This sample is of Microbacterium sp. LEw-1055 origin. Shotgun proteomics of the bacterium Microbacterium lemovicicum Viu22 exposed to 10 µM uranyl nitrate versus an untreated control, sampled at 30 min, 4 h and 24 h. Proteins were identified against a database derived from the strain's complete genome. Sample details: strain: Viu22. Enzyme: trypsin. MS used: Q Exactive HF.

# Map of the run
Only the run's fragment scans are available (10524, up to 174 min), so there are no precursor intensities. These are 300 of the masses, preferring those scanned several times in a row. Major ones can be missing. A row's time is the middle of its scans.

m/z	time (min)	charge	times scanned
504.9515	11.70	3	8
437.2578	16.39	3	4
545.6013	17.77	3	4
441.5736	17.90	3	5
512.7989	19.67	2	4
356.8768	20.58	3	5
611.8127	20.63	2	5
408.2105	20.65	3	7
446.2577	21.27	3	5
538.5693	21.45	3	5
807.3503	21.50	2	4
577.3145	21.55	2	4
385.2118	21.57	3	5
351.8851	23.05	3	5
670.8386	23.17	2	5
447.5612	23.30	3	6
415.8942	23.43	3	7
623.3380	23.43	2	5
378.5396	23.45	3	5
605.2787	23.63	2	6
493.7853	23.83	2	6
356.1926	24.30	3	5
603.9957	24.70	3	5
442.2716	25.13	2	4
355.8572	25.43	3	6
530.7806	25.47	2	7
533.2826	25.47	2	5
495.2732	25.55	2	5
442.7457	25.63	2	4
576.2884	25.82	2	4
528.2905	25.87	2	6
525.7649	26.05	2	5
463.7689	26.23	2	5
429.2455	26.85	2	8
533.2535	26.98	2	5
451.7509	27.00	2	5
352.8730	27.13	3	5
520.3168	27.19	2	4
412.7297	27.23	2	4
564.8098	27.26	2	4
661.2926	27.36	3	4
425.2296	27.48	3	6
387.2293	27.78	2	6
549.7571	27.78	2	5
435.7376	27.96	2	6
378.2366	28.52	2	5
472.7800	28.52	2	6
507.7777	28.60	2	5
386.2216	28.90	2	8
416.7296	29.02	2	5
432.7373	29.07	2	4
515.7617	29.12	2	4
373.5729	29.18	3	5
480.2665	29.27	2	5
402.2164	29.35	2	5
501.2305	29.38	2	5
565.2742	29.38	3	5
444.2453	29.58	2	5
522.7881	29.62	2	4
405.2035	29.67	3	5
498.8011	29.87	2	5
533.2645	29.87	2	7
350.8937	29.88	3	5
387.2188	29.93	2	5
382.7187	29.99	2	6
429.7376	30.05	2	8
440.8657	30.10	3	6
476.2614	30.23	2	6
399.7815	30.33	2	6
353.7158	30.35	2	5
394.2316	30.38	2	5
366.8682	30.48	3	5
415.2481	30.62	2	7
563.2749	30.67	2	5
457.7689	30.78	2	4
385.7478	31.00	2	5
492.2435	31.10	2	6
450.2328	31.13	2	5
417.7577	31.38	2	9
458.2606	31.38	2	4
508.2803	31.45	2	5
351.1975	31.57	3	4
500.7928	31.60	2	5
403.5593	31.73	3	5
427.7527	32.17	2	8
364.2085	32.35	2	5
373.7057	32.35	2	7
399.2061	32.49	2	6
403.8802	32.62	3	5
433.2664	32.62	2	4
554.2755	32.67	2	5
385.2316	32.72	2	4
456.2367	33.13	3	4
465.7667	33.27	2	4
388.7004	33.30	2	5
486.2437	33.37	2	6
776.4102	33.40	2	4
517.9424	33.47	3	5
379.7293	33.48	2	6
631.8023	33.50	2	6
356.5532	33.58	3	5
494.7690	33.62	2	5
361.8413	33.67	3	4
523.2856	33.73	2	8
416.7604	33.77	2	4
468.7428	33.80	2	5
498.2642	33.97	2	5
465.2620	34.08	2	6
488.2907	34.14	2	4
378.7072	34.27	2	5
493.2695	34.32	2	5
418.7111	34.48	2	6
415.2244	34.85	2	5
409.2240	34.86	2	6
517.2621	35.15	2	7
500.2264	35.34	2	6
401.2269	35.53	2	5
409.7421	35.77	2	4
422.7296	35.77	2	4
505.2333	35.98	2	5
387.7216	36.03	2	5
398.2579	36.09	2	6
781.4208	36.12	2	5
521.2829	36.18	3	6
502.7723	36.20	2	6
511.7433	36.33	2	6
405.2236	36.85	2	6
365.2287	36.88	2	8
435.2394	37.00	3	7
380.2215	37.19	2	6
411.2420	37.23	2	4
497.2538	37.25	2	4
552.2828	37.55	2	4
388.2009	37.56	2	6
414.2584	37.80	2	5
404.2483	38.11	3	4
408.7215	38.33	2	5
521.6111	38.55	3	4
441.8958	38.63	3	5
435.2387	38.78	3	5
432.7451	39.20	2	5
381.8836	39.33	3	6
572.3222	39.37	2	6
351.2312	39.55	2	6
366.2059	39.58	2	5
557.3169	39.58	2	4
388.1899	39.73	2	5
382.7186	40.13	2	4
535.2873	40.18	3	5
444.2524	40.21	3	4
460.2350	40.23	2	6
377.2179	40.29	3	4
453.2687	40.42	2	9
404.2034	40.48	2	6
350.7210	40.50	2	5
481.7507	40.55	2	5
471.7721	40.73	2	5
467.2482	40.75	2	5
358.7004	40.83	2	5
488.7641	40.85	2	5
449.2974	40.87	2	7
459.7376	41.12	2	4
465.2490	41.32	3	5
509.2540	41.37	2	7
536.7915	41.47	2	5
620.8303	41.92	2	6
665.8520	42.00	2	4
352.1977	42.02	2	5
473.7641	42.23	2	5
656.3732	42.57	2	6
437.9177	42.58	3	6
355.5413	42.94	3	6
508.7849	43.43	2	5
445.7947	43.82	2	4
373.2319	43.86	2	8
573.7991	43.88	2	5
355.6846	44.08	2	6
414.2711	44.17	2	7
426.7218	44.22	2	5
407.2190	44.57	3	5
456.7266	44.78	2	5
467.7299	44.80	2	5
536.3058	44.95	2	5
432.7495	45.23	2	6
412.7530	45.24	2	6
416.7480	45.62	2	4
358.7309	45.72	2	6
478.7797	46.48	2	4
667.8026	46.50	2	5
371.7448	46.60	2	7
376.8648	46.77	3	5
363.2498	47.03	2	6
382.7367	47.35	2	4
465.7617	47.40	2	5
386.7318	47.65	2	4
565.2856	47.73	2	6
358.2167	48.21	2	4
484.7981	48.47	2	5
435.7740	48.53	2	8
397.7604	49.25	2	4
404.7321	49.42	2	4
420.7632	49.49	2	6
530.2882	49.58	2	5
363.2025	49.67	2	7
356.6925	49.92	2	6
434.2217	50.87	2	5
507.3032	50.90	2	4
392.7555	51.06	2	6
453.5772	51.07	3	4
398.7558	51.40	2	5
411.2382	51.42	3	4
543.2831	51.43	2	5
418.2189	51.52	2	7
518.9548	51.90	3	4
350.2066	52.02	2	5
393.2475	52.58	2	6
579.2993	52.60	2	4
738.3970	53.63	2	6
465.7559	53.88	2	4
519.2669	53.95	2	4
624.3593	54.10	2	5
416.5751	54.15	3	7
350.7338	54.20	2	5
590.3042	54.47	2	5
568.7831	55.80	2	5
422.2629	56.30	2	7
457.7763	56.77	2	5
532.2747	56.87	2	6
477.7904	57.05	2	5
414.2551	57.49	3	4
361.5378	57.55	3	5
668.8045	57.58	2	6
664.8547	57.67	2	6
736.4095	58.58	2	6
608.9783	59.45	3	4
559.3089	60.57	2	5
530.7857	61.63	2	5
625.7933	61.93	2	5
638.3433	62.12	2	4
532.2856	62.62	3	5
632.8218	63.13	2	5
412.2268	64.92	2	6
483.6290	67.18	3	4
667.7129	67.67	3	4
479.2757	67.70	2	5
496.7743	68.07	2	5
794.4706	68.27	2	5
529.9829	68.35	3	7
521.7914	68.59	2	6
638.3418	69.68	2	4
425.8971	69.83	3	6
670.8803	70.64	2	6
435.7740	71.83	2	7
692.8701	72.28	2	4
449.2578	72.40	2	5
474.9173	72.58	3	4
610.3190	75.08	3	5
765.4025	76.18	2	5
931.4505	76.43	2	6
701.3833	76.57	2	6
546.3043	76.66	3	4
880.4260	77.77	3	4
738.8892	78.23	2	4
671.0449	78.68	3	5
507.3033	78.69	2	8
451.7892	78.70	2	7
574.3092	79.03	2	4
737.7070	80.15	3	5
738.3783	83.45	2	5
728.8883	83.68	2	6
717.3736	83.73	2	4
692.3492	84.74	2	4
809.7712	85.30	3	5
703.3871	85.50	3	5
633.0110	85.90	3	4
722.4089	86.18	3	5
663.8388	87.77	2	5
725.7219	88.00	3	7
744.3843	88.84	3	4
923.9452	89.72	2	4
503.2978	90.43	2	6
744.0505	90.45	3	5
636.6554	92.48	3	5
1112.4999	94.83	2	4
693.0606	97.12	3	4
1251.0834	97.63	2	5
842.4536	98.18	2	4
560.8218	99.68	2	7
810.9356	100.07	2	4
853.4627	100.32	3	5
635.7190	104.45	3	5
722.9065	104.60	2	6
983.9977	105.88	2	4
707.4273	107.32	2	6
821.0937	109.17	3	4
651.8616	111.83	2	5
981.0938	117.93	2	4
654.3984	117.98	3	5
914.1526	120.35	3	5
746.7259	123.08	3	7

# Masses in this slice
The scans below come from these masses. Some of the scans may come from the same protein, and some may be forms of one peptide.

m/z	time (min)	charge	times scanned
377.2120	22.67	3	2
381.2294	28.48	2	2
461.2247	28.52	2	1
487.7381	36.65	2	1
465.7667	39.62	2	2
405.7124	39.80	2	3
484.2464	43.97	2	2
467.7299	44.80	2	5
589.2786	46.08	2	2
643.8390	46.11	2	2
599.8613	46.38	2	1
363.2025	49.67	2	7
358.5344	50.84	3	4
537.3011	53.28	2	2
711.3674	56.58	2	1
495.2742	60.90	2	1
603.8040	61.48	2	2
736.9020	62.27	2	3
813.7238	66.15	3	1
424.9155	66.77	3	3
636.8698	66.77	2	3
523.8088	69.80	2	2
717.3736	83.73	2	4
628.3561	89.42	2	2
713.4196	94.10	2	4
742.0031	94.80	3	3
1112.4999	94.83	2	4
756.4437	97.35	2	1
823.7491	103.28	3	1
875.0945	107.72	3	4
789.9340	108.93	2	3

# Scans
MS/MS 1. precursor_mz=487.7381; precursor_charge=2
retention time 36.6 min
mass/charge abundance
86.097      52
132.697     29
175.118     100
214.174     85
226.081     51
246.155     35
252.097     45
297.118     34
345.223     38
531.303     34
Interpreted peaks:
175.118  y1+
226.081  b2-H2O+
246.155  y2+
297.118  b3-H2O+
345.223  y3+
531.303  y4+
Matches: {"ENAEWVAR": 0.99}

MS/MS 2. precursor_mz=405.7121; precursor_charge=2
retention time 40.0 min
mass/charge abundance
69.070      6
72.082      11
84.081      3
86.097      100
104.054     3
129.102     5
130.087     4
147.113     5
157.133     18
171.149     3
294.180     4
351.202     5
Interpreted peaks:
84.081  immonium K-NH3
86.097  immonium L/I
104.054  immonium M
129.102  y1-H2O+
130.087  y1-NH3+
147.113  y1+
157.133  a2+
294.180  y2+
351.202  y3+
Matches: {"IAGSMGFK": 0.90}
Protein: Elongation factor G (fusA, A0A4Y3QGD4, Microbacterium testaceum)

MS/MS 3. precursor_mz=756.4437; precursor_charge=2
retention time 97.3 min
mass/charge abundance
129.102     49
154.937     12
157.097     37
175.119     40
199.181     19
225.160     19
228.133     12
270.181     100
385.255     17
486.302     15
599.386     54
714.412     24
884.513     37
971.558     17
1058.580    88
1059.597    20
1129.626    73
Interpreted peaks:
129.102  a2+
157.097  b2+
175.119  y1+
270.181  b3+
385.255  y3+
486.302  y4+
599.386  y5+
714.412  y6+
884.513  y8+
971.558  y9+
1058.580  y10+
1129.626  y11+
Matches: {"GVLLASSGIDLTPIR": 0.99}

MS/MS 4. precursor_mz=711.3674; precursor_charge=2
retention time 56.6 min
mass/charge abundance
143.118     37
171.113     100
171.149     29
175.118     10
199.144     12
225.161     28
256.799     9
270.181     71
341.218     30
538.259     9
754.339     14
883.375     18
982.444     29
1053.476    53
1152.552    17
Interpreted peaks:
143.118  a2+
171.113  b2+
171.149  internal-VV-CO
175.118  y1+
199.144  internal-VV
270.181  b3+
341.218  internal-AVVA
538.259  y4+
754.339  y6+
883.375  y7+
982.444  y8+
1053.476  y9+
1152.552  y10+
Matches: {"VAVVAVESEEYAR": 0.99}

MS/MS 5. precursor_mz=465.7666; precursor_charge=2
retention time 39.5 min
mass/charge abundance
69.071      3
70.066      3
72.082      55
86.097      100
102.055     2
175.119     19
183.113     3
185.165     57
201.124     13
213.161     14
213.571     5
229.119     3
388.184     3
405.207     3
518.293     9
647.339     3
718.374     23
Interpreted peaks:
72.082  immonium V
86.097  immonium L/I
102.055  immonium E
175.119  y1+
185.165  a2+
213.161  b2+
388.184  y3-NH3+
405.207  y3+
518.293  y4+
647.339  y5+
718.374  y6+
Matches: {"VIAEITER": 0.99}

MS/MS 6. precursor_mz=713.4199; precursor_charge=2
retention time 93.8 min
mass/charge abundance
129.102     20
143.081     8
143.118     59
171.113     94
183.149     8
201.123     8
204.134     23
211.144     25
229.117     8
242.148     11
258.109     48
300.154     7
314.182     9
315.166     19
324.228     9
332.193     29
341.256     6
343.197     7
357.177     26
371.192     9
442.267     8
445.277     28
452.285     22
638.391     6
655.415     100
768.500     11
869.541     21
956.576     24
Interpreted peaks:
129.102  y1-H2O+
143.081  internal-AA
143.118  a2+
171.113  b2+
183.149  internal-LP-CO
201.123  internal-LS
204.134  y2+
211.144  internal-LP
229.117  internal-DL
242.148  b3+
258.109  internal-AAD
300.154  internal-ADL
314.182  y3-H2O+
315.166  y3-NH3+
324.228  internal-LPL
332.193  y3+
357.177  b4+
371.192  internal-AADL
445.277  y4+
452.285  internal-PLLQ
638.391  y6-NH3+
655.415  y6+
768.500  y7+
869.541  y8+
956.576  y9+
Matches: {"VAADLSTLPLLQGK": 0.99}
Protein: Peptide ABC transporter substrate-binding protein (MTE01_19260, A0A4Y3QLL3, Microbacterium testaceum)

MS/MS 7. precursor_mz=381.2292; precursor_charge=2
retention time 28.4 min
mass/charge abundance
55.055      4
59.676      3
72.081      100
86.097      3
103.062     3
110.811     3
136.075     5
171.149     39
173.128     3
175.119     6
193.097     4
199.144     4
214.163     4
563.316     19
Interpreted peaks:
72.081  immonium V
86.097  immonium L/I
171.149  a2+
175.119  y1+
199.144  b2+
563.316  y5+
Matches: {"VVSLSTR": 0.75}

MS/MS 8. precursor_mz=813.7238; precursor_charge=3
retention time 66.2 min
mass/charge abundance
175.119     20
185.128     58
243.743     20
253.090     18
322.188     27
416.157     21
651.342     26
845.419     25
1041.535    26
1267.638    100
Interpreted peaks:
175.119  y1+
185.128  b2+
253.090  internal-HD
322.188  y2+
416.157  internal-DYH
651.342  y5+
845.419  y7+
1041.535  y9+
1267.638  y11+
Matches: {"IAEGGTLDYHDPEPVGHSIEFR": 0.90}

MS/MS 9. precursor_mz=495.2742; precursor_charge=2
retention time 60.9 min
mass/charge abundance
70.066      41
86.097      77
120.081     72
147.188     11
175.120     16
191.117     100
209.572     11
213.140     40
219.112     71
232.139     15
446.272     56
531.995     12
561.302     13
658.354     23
Interpreted peaks:
70.066  immonium P
86.097  immonium L/I
120.081  immonium F
175.120  y1+
191.117  a2+
219.112  b2+
446.272  y4+
561.302  y5+
658.354  y6+
Matches: {"AFLPDATVR": 0.99}

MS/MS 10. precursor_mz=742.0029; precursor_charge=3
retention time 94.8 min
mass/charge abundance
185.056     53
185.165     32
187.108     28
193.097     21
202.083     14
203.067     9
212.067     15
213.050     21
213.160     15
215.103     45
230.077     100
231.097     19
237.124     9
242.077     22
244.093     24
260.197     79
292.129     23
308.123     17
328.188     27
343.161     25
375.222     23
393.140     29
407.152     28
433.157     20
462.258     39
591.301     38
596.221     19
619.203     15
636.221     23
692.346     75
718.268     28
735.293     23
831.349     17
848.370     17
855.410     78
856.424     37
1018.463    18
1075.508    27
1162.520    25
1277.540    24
Interpreted peaks:
185.056  internal-DS-H2O
185.165  internal-VL-CO
187.108  internal-DV-CO
202.083  a2+
203.067  internal-DS
212.067  b2-H2O+
213.050  b2-NH3+
213.160  internal-VL
215.103  internal-DV
230.077  b2+
231.097  internal-TE
244.093  internal-QD
260.197  y2+
292.129  internal-YQ
308.123  internal-SGY
328.188  internal-DVL
343.161  internal-QDV
375.222  y3+
393.140  b3+
433.157  internal-TESD
462.258  y4+
591.301  y5+
619.203  b5-NH3+
636.221  b5+
692.346  y6+
718.268  b6-NH3+
735.293  b6+
831.349  b7-NH3+
848.370  b7+
855.410  y7+
1018.463  y8+
1075.508  y9+
1162.520  y10+
1277.540  y11+
Matches: {"DNYQDVLVDSGYYTESDLK": 0.99}

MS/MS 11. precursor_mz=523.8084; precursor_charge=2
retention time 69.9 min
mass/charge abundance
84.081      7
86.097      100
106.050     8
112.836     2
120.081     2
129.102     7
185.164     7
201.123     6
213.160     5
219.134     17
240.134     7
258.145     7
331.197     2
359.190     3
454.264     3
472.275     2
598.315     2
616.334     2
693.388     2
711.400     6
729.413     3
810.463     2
Interpreted peaks:
84.081  immonium K-NH3
86.097  immonium L/I
106.050  y1+
185.164  internal-LV-CO
201.123  y2-H2O+
213.160  internal-LV
219.134  y2+
240.134  b2-H2O+
258.145  b2+
331.197  a3+
359.190  b3+
598.315  b6-H2O+
616.334  b6+
711.400  b7-H2O+
729.413  b7+
Matches: {"EKTSGLLVLS": 0.99}
Protein: Superoxide dismutase (MTE01_29780, A0A4Y3QQS7, Microbacterium testaceum)

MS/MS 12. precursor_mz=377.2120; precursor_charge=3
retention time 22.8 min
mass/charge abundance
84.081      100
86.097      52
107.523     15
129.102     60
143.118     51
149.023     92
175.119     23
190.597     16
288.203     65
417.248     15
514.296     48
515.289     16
Interpreted peaks:
84.081  immonium K-NH3
86.097  immonium L/I
143.118  a2+
175.119  y1+
288.203  y2+
417.248  y3+
514.296  y4+
515.289  b5+
Matches: {"AVKDTTPELR": 0.99}

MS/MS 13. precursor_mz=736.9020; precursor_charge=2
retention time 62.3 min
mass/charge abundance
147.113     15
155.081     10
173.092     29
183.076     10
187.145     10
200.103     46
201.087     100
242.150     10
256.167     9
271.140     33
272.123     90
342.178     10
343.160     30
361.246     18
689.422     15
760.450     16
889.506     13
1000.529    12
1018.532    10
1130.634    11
Interpreted peaks: -
Matches: unknown

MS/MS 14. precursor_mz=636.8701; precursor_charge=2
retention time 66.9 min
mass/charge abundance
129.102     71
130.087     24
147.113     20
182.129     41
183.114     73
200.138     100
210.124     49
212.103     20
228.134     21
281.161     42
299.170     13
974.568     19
Interpreted peaks:
129.102  y1-H2O+
130.087  y1-NH3+
147.113  y1+
200.138  a2+
210.124  b2-H2O+
212.103  internal-PN
228.134  b2+
281.161  b3-H2O+
299.170  b3+
974.568  y8+
Matches: {"QVAPNLDKFLK": 0.90}

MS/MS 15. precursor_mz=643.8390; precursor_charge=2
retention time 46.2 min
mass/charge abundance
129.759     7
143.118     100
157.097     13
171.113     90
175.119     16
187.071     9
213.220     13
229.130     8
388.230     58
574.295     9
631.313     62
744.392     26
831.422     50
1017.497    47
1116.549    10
Interpreted peaks:
143.118  a2+
157.097  internal-VG
171.113  b2+
175.119  y1+
187.071  internal-GE
229.130  y2-NH3+
388.230  y4+
574.295  y6+
631.313  y7+
744.392  y8+
831.422  y9+
1017.497  y11+
1116.549  y12+
Matches: {"AVVGESLGADAAAR": 0.99}

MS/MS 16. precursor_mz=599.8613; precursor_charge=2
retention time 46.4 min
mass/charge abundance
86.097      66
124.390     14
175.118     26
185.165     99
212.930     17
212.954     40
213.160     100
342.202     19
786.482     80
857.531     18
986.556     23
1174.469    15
Interpreted peaks:
86.097  immonium L/I
175.118  y1+
185.165  a2+
213.160  b2+
342.202  b3+
786.482  y7+
986.556  y9+
Matches: {"VLEAPVSLSKR": 0.90}

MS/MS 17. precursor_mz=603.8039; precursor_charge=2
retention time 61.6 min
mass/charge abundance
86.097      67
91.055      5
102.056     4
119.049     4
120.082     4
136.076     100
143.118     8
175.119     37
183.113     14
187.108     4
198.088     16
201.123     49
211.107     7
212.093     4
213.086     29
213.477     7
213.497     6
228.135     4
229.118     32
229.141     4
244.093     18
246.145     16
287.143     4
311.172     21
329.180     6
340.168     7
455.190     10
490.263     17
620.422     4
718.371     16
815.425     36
Interpreted peaks:
86.097  immonium L/I
102.056  a1+
136.076  immonium Y
175.119  y1+
201.123  a2+
211.107  b2-H2O+
213.086  internal-PD
229.118  b2+
490.263  y4+
718.371  y6+
815.425  y7+
Matches: {"EVYPDITVDR": 0.99}

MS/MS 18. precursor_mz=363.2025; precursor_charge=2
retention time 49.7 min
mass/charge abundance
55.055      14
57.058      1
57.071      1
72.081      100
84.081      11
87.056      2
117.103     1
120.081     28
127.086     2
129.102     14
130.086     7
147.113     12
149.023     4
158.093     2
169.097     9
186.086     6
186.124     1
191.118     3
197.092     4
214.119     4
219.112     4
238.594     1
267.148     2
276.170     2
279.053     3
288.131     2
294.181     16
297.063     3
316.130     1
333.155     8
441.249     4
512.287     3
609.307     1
Interpreted peaks: -
Matches: no reliable match

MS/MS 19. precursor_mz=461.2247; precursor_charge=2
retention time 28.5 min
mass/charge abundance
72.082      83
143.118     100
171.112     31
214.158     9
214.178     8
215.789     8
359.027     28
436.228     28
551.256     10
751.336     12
Interpreted peaks:
72.082  immonium V
143.118  a2+
171.112  b2+
214.158  a3+
436.228  y4+
551.256  y5+
751.336  y7+
Matches: {"AVAEDGGFR": 0.90}
Protein: Sulfurtransferase (NMQ05_08525, A0ACD4BAV4, Microbacterium maritypicum)

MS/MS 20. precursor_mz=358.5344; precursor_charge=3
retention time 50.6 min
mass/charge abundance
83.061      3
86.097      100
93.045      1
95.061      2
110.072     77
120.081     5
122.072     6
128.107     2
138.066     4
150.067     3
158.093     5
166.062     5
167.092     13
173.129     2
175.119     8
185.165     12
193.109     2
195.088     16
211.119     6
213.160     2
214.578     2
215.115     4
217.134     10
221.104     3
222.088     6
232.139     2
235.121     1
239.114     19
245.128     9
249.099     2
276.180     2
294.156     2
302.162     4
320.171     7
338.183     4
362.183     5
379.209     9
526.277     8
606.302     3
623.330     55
Interpreted peaks:
86.097  immonium L/I
110.072  immonium H
120.081  immonium F
158.093  y1-NH3+
175.119  y1+
185.165  a2+
211.119  internal-TH-CO
213.160  b2+
215.115  y2-NH3+
217.134  b4-H2O++
221.104  internal-TH-H2O
232.139  y2+
235.121  internal-HP
239.114  internal-TH
245.128  internal-PF
320.171  internal-VTH-H2O
338.183  internal-VTH
362.183  y3-NH3+
379.209  y3+
526.277  y4+
606.302  y5-NH3+
623.330  y5+
Matches: {"IVTHPFFGR": 0.99}
Protein: Elongation factor G (fusA, A0A4Y3QGD4, Microbacterium testaceum)

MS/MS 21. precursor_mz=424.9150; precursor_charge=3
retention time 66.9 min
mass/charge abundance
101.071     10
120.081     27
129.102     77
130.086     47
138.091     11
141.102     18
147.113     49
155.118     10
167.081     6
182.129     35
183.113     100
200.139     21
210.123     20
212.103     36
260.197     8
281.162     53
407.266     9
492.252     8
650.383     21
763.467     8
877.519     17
Interpreted peaks:
101.071  a1+
120.081  immonium F
129.102  y1-H2O+
130.086  y1-NH3+
147.113  y1+
200.139  a2+
210.123  b2-H2O+
212.103  internal-PN
260.197  y2+
281.162  b3-H2O+
407.266  y3+
492.252  b5-H2O+
650.383  y5+
763.467  y6+
877.519  y7+
Matches: {"QVAPNLDKFLK": 0.99}

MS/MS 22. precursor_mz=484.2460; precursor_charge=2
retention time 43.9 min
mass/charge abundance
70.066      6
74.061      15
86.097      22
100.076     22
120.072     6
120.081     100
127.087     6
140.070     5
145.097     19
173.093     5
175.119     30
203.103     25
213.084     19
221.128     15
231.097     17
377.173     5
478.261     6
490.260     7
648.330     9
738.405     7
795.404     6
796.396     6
Interpreted peaks:
74.061  immonium T
86.097  immonium L/I
120.081  immonium F
145.097  a2+
173.093  b2+
175.119  y1+
377.173  y3+
490.260  y4+
648.330  y6+
795.404  y7+
Matches: {"ATFGTLSDR": 0.99}
Protein: Signal recognition particle protein (ffh, A0AAD3ZZP9, Microbacterium maritypicum)

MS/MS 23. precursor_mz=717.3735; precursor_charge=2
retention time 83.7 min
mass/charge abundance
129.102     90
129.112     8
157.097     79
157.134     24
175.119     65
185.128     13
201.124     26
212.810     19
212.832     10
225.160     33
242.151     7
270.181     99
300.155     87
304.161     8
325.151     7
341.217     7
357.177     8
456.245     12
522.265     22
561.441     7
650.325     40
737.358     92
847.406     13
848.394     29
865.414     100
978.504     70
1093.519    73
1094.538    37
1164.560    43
Interpreted peaks:
129.102  a2+
129.112  immonium R
157.097  b2+
157.134  internal-LA-CO
175.119  y1+
185.128  internal-LA
242.151  internal-IQ
270.181  b3+
300.155  internal-LAD
304.161  y2+
341.217  b4+
357.177  internal-DIQ
456.245  b5+
522.265  y4+
650.325  y6+
737.358  y7+
847.406  y8-H2O+
848.394  y8-NH3+
865.414  y8+
978.504  y9+
1093.519  y10+
1164.560  y11+
Matches: {"GVLADIQSGAFAER": 0.99}

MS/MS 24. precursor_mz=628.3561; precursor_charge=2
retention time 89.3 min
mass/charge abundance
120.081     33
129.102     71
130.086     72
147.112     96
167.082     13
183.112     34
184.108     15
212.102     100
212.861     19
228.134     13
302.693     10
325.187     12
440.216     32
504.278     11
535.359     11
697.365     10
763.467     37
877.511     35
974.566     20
Against scan 21, the neutral mass is about 17.03 Da lighter. Shared peaks include scan 21's y1+, y6+ and y7+.
Interpreted peaks:
120.081  immonium F
129.102  y1-H2O+
130.086  y1-NH3+
147.112  y1+
183.112  a2+
184.108  internal-PN-CO
212.102  internal-PN
228.134  internal-NL
325.187  internal-PNL
440.216  internal-PNLD
504.278  internal-LDKF
535.359  y4+
763.467  y6+
877.511  y7+
974.566  y8+
Matches: {"[Gln->pyro-Glu]-QVAPNLDKFLK": 0.99}

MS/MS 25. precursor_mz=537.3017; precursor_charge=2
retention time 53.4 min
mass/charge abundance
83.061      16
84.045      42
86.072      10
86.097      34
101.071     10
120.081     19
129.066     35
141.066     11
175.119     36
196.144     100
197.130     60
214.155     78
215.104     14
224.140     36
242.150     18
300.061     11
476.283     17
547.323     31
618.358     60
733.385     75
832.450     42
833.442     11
Interpreted peaks:
84.045  immonium Q-NH3
86.097  immonium L/I
101.071  a1+
175.119  y1+
214.155  a2+
215.104  internal-VD
224.140  b2-H2O+
242.150  b2+
476.283  y4+
547.323  y5+
618.358  y6+
733.385  y7+
832.450  y8+
Matches: {"QLVDAATSLR": 0.99}

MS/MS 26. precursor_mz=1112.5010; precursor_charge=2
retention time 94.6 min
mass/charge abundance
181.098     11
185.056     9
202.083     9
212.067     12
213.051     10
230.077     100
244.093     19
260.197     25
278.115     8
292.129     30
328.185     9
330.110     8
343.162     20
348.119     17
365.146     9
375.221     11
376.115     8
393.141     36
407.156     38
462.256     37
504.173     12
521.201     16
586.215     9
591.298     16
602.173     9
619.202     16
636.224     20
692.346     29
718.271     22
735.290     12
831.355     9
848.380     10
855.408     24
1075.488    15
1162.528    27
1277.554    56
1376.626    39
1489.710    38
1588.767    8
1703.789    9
The same neutral mass as scan 10, in a different charge state and at about the same time. Recurring here: that scan's y3+, y4+, y5+, y6+, y7+, y9+, y10+ and y11+.
Interpreted peaks:
202.083  a2+
212.067  b2-H2O+
213.051  b2-NH3+
230.077  b2+
244.093  internal-QD
260.197  y2+
278.115  internal-NY
292.129  internal-YQ
328.185  internal-DVL
343.162  internal-QDV
365.146  a3+
375.221  y3+
376.115  b3-NH3+
393.141  b3+
407.156  internal-YQD
462.256  y4+
504.173  b4-NH3+
521.201  b4+
591.298  y5+
619.202  b5-NH3+
636.224  b5+
692.346  y6+
718.271  b6-NH3+
735.290  b6+
831.355  b7-NH3+
848.380  b7+
855.408  y7+
1075.488  y9+
1162.528  y10+
1277.554  y11+
1376.626  y12+
1489.710  y13+
1588.767  y14+
1703.789  y15+
Matches: {"DNYQDVLVDSGYYTESDLK": 0.99}

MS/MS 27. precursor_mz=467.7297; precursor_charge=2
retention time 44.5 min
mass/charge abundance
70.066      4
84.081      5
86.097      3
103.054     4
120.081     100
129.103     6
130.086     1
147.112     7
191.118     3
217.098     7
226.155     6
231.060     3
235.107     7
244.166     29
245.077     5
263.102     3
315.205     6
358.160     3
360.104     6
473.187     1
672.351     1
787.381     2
Interpreted peaks:
70.066  immonium P
84.081  immonium K-NH3
86.097  immonium L/I
120.081  immonium F
129.103  y1-H2O+
130.086  y1-NH3+
147.112  y1+
226.155  y2-H2O+
231.060  internal-DD
235.107  a2+
244.166  y2+
245.077  internal-DE
263.102  b2+
315.205  y3+
358.160  internal-DEL
360.104  internal-DDE
473.187  internal-DDEL
672.351  y6+
787.381  y7+
Matches: {"FDDELAPK": 0.99}
Protein: Succinate--CoA ligase [ADP-forming] subunit beta (sucC, A0A2T7W0C1, Microbacterium testaceum)

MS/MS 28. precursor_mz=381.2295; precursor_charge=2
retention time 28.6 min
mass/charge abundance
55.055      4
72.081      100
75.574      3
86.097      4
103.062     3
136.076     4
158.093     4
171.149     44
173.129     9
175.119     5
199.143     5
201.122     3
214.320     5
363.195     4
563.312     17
Interpreted peaks:
72.081  immonium V
86.097  immonium L/I
158.093  y1-NH3+
171.149  a2+
173.129  internal-SL-CO
175.119  y1+
199.143  b2+
201.122  internal-SL
363.195  y3+
563.312  y5+
Matches: {"VVSLSTR": 0.90}

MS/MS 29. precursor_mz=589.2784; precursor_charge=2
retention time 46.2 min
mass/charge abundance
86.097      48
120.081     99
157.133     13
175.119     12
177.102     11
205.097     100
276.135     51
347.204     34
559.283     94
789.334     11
Interpreted peaks:
86.097  immonium L/I
120.081  immonium F
175.119  y1+
177.102  a2+
205.097  b2+
276.135  b3+
347.204  y3+
559.283  y5+
789.334  y7+
Matches: {"FGAIDDPDTAR": 0.99}

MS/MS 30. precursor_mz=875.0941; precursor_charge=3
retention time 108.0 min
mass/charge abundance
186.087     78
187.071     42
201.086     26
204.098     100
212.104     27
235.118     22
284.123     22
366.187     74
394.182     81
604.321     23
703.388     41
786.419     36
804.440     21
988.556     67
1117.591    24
Interpreted peaks:
186.087  y2-H2O+
187.071  y2-NH3+
201.086  internal-AE
204.098  y2+
235.118  internal-HP
366.187  a4+
394.182  b4+
604.321  b6+
703.388  b7+
786.419  b8-H2O+
804.440  b8+
988.556  b10+
1117.591  b11+
Matches: {"AANHPLVTLAETMDEGADKAAELANA": 0.90}

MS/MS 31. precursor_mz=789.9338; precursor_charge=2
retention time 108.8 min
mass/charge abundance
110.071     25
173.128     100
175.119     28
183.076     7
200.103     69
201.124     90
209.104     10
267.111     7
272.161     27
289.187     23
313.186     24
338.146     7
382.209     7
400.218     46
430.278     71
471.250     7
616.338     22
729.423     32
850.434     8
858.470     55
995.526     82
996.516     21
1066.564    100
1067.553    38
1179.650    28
Interpreted peaks:
110.071  immonium H
173.128  a2+
175.119  y1+
200.103  internal-AQ
201.124  b2+
209.104  internal-AH
267.111  internal-HE
272.161  b3+
313.186  internal-IAQ
338.146  internal-AHE
382.209  b4-H2O+
400.218  b4+
430.278  y4+
616.338  y6+
729.423  y7+
850.434  b8+
858.470  y8+
995.526  y9+
1066.564  y10+
1179.650  y11+
Matches: {"SIAQIAHEIADLAAR": 0.99}

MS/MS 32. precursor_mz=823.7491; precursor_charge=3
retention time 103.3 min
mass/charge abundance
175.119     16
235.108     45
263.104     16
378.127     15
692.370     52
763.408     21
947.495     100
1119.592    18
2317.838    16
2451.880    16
Interpreted peaks:
175.119  y1+
235.108  a2+
263.104  b2+
378.127  b3+
692.370  y6+
763.408  y7+
947.495  y9+
1119.592  y11+
Matches: {"DFDAAFEKVDVIATPSAPTTAFR": 0.90}

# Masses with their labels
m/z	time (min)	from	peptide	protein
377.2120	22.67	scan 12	AVKDTTPELR	-
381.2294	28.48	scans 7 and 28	VVSLSTR	-
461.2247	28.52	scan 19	AVAEDGGFR	Sulfurtransferase (A0ACD4BAV4)
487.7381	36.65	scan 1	ENAEWVAR	-
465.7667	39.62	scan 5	VIAEITER	-
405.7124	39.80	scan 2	IAGSMGFK	fusA
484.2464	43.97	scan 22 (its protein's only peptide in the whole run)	ATFGTLSDR	ffh (rests on one peptide)
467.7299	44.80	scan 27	FDDELAPK	sucC
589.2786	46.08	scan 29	FGAIDDPDTAR	-
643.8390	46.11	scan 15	AVVGESLGADAAAR	-
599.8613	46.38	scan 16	VLEAPVSLSKR	-
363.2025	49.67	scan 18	unlabelled	-
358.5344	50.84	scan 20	IVTHPFFGR	fusA
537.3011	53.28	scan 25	QLVDAATSLR	-
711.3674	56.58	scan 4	VAVVAVESEEYAR	-
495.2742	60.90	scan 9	AFLPDATVR	-
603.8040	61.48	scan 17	EVYPDITVDR	-
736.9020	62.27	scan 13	unlabelled	-
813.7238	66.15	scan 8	IAEGGTLDYHDPEPVGHSIEFR	-
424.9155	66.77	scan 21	QVAPNLDKFLK	-
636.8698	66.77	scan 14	QVAPNLDKFLK	-
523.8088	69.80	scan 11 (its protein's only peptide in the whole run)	EKTSGLLVLS	Superoxide dismutase (A0A4Y3QQS7) (rests on one peptide)
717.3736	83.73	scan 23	GVLADIQSGAFAER	-
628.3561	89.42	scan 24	[Gln->pyro-Glu]-QVAPNLDKFLK	-
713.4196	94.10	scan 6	VAADLSTLPLLQGK	Peptide ABC transporter substrate-binding protein (A0A4Y3QLL3)
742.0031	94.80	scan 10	DNYQDVLVDSGYYTESDLK	-
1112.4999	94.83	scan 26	DNYQDVLVDSGYYTESDLK	-
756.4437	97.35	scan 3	GVLLASSGIDLTPIR	-
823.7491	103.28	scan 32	DFDAAFEKVDVIATPSAPTTAFR	-
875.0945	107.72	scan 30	AANHPLVTLAETMDEGADKAAELANA	-
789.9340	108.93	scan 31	SIAQIAHEIADLAAR	-

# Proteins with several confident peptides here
- Scans 2 and 20: 2 peptides of Elongation factor G (fusA, A0A4Y3QGD4, Microbacterium testaceum). These scans cover residues 324-332 and 594-601 of its 704 residues.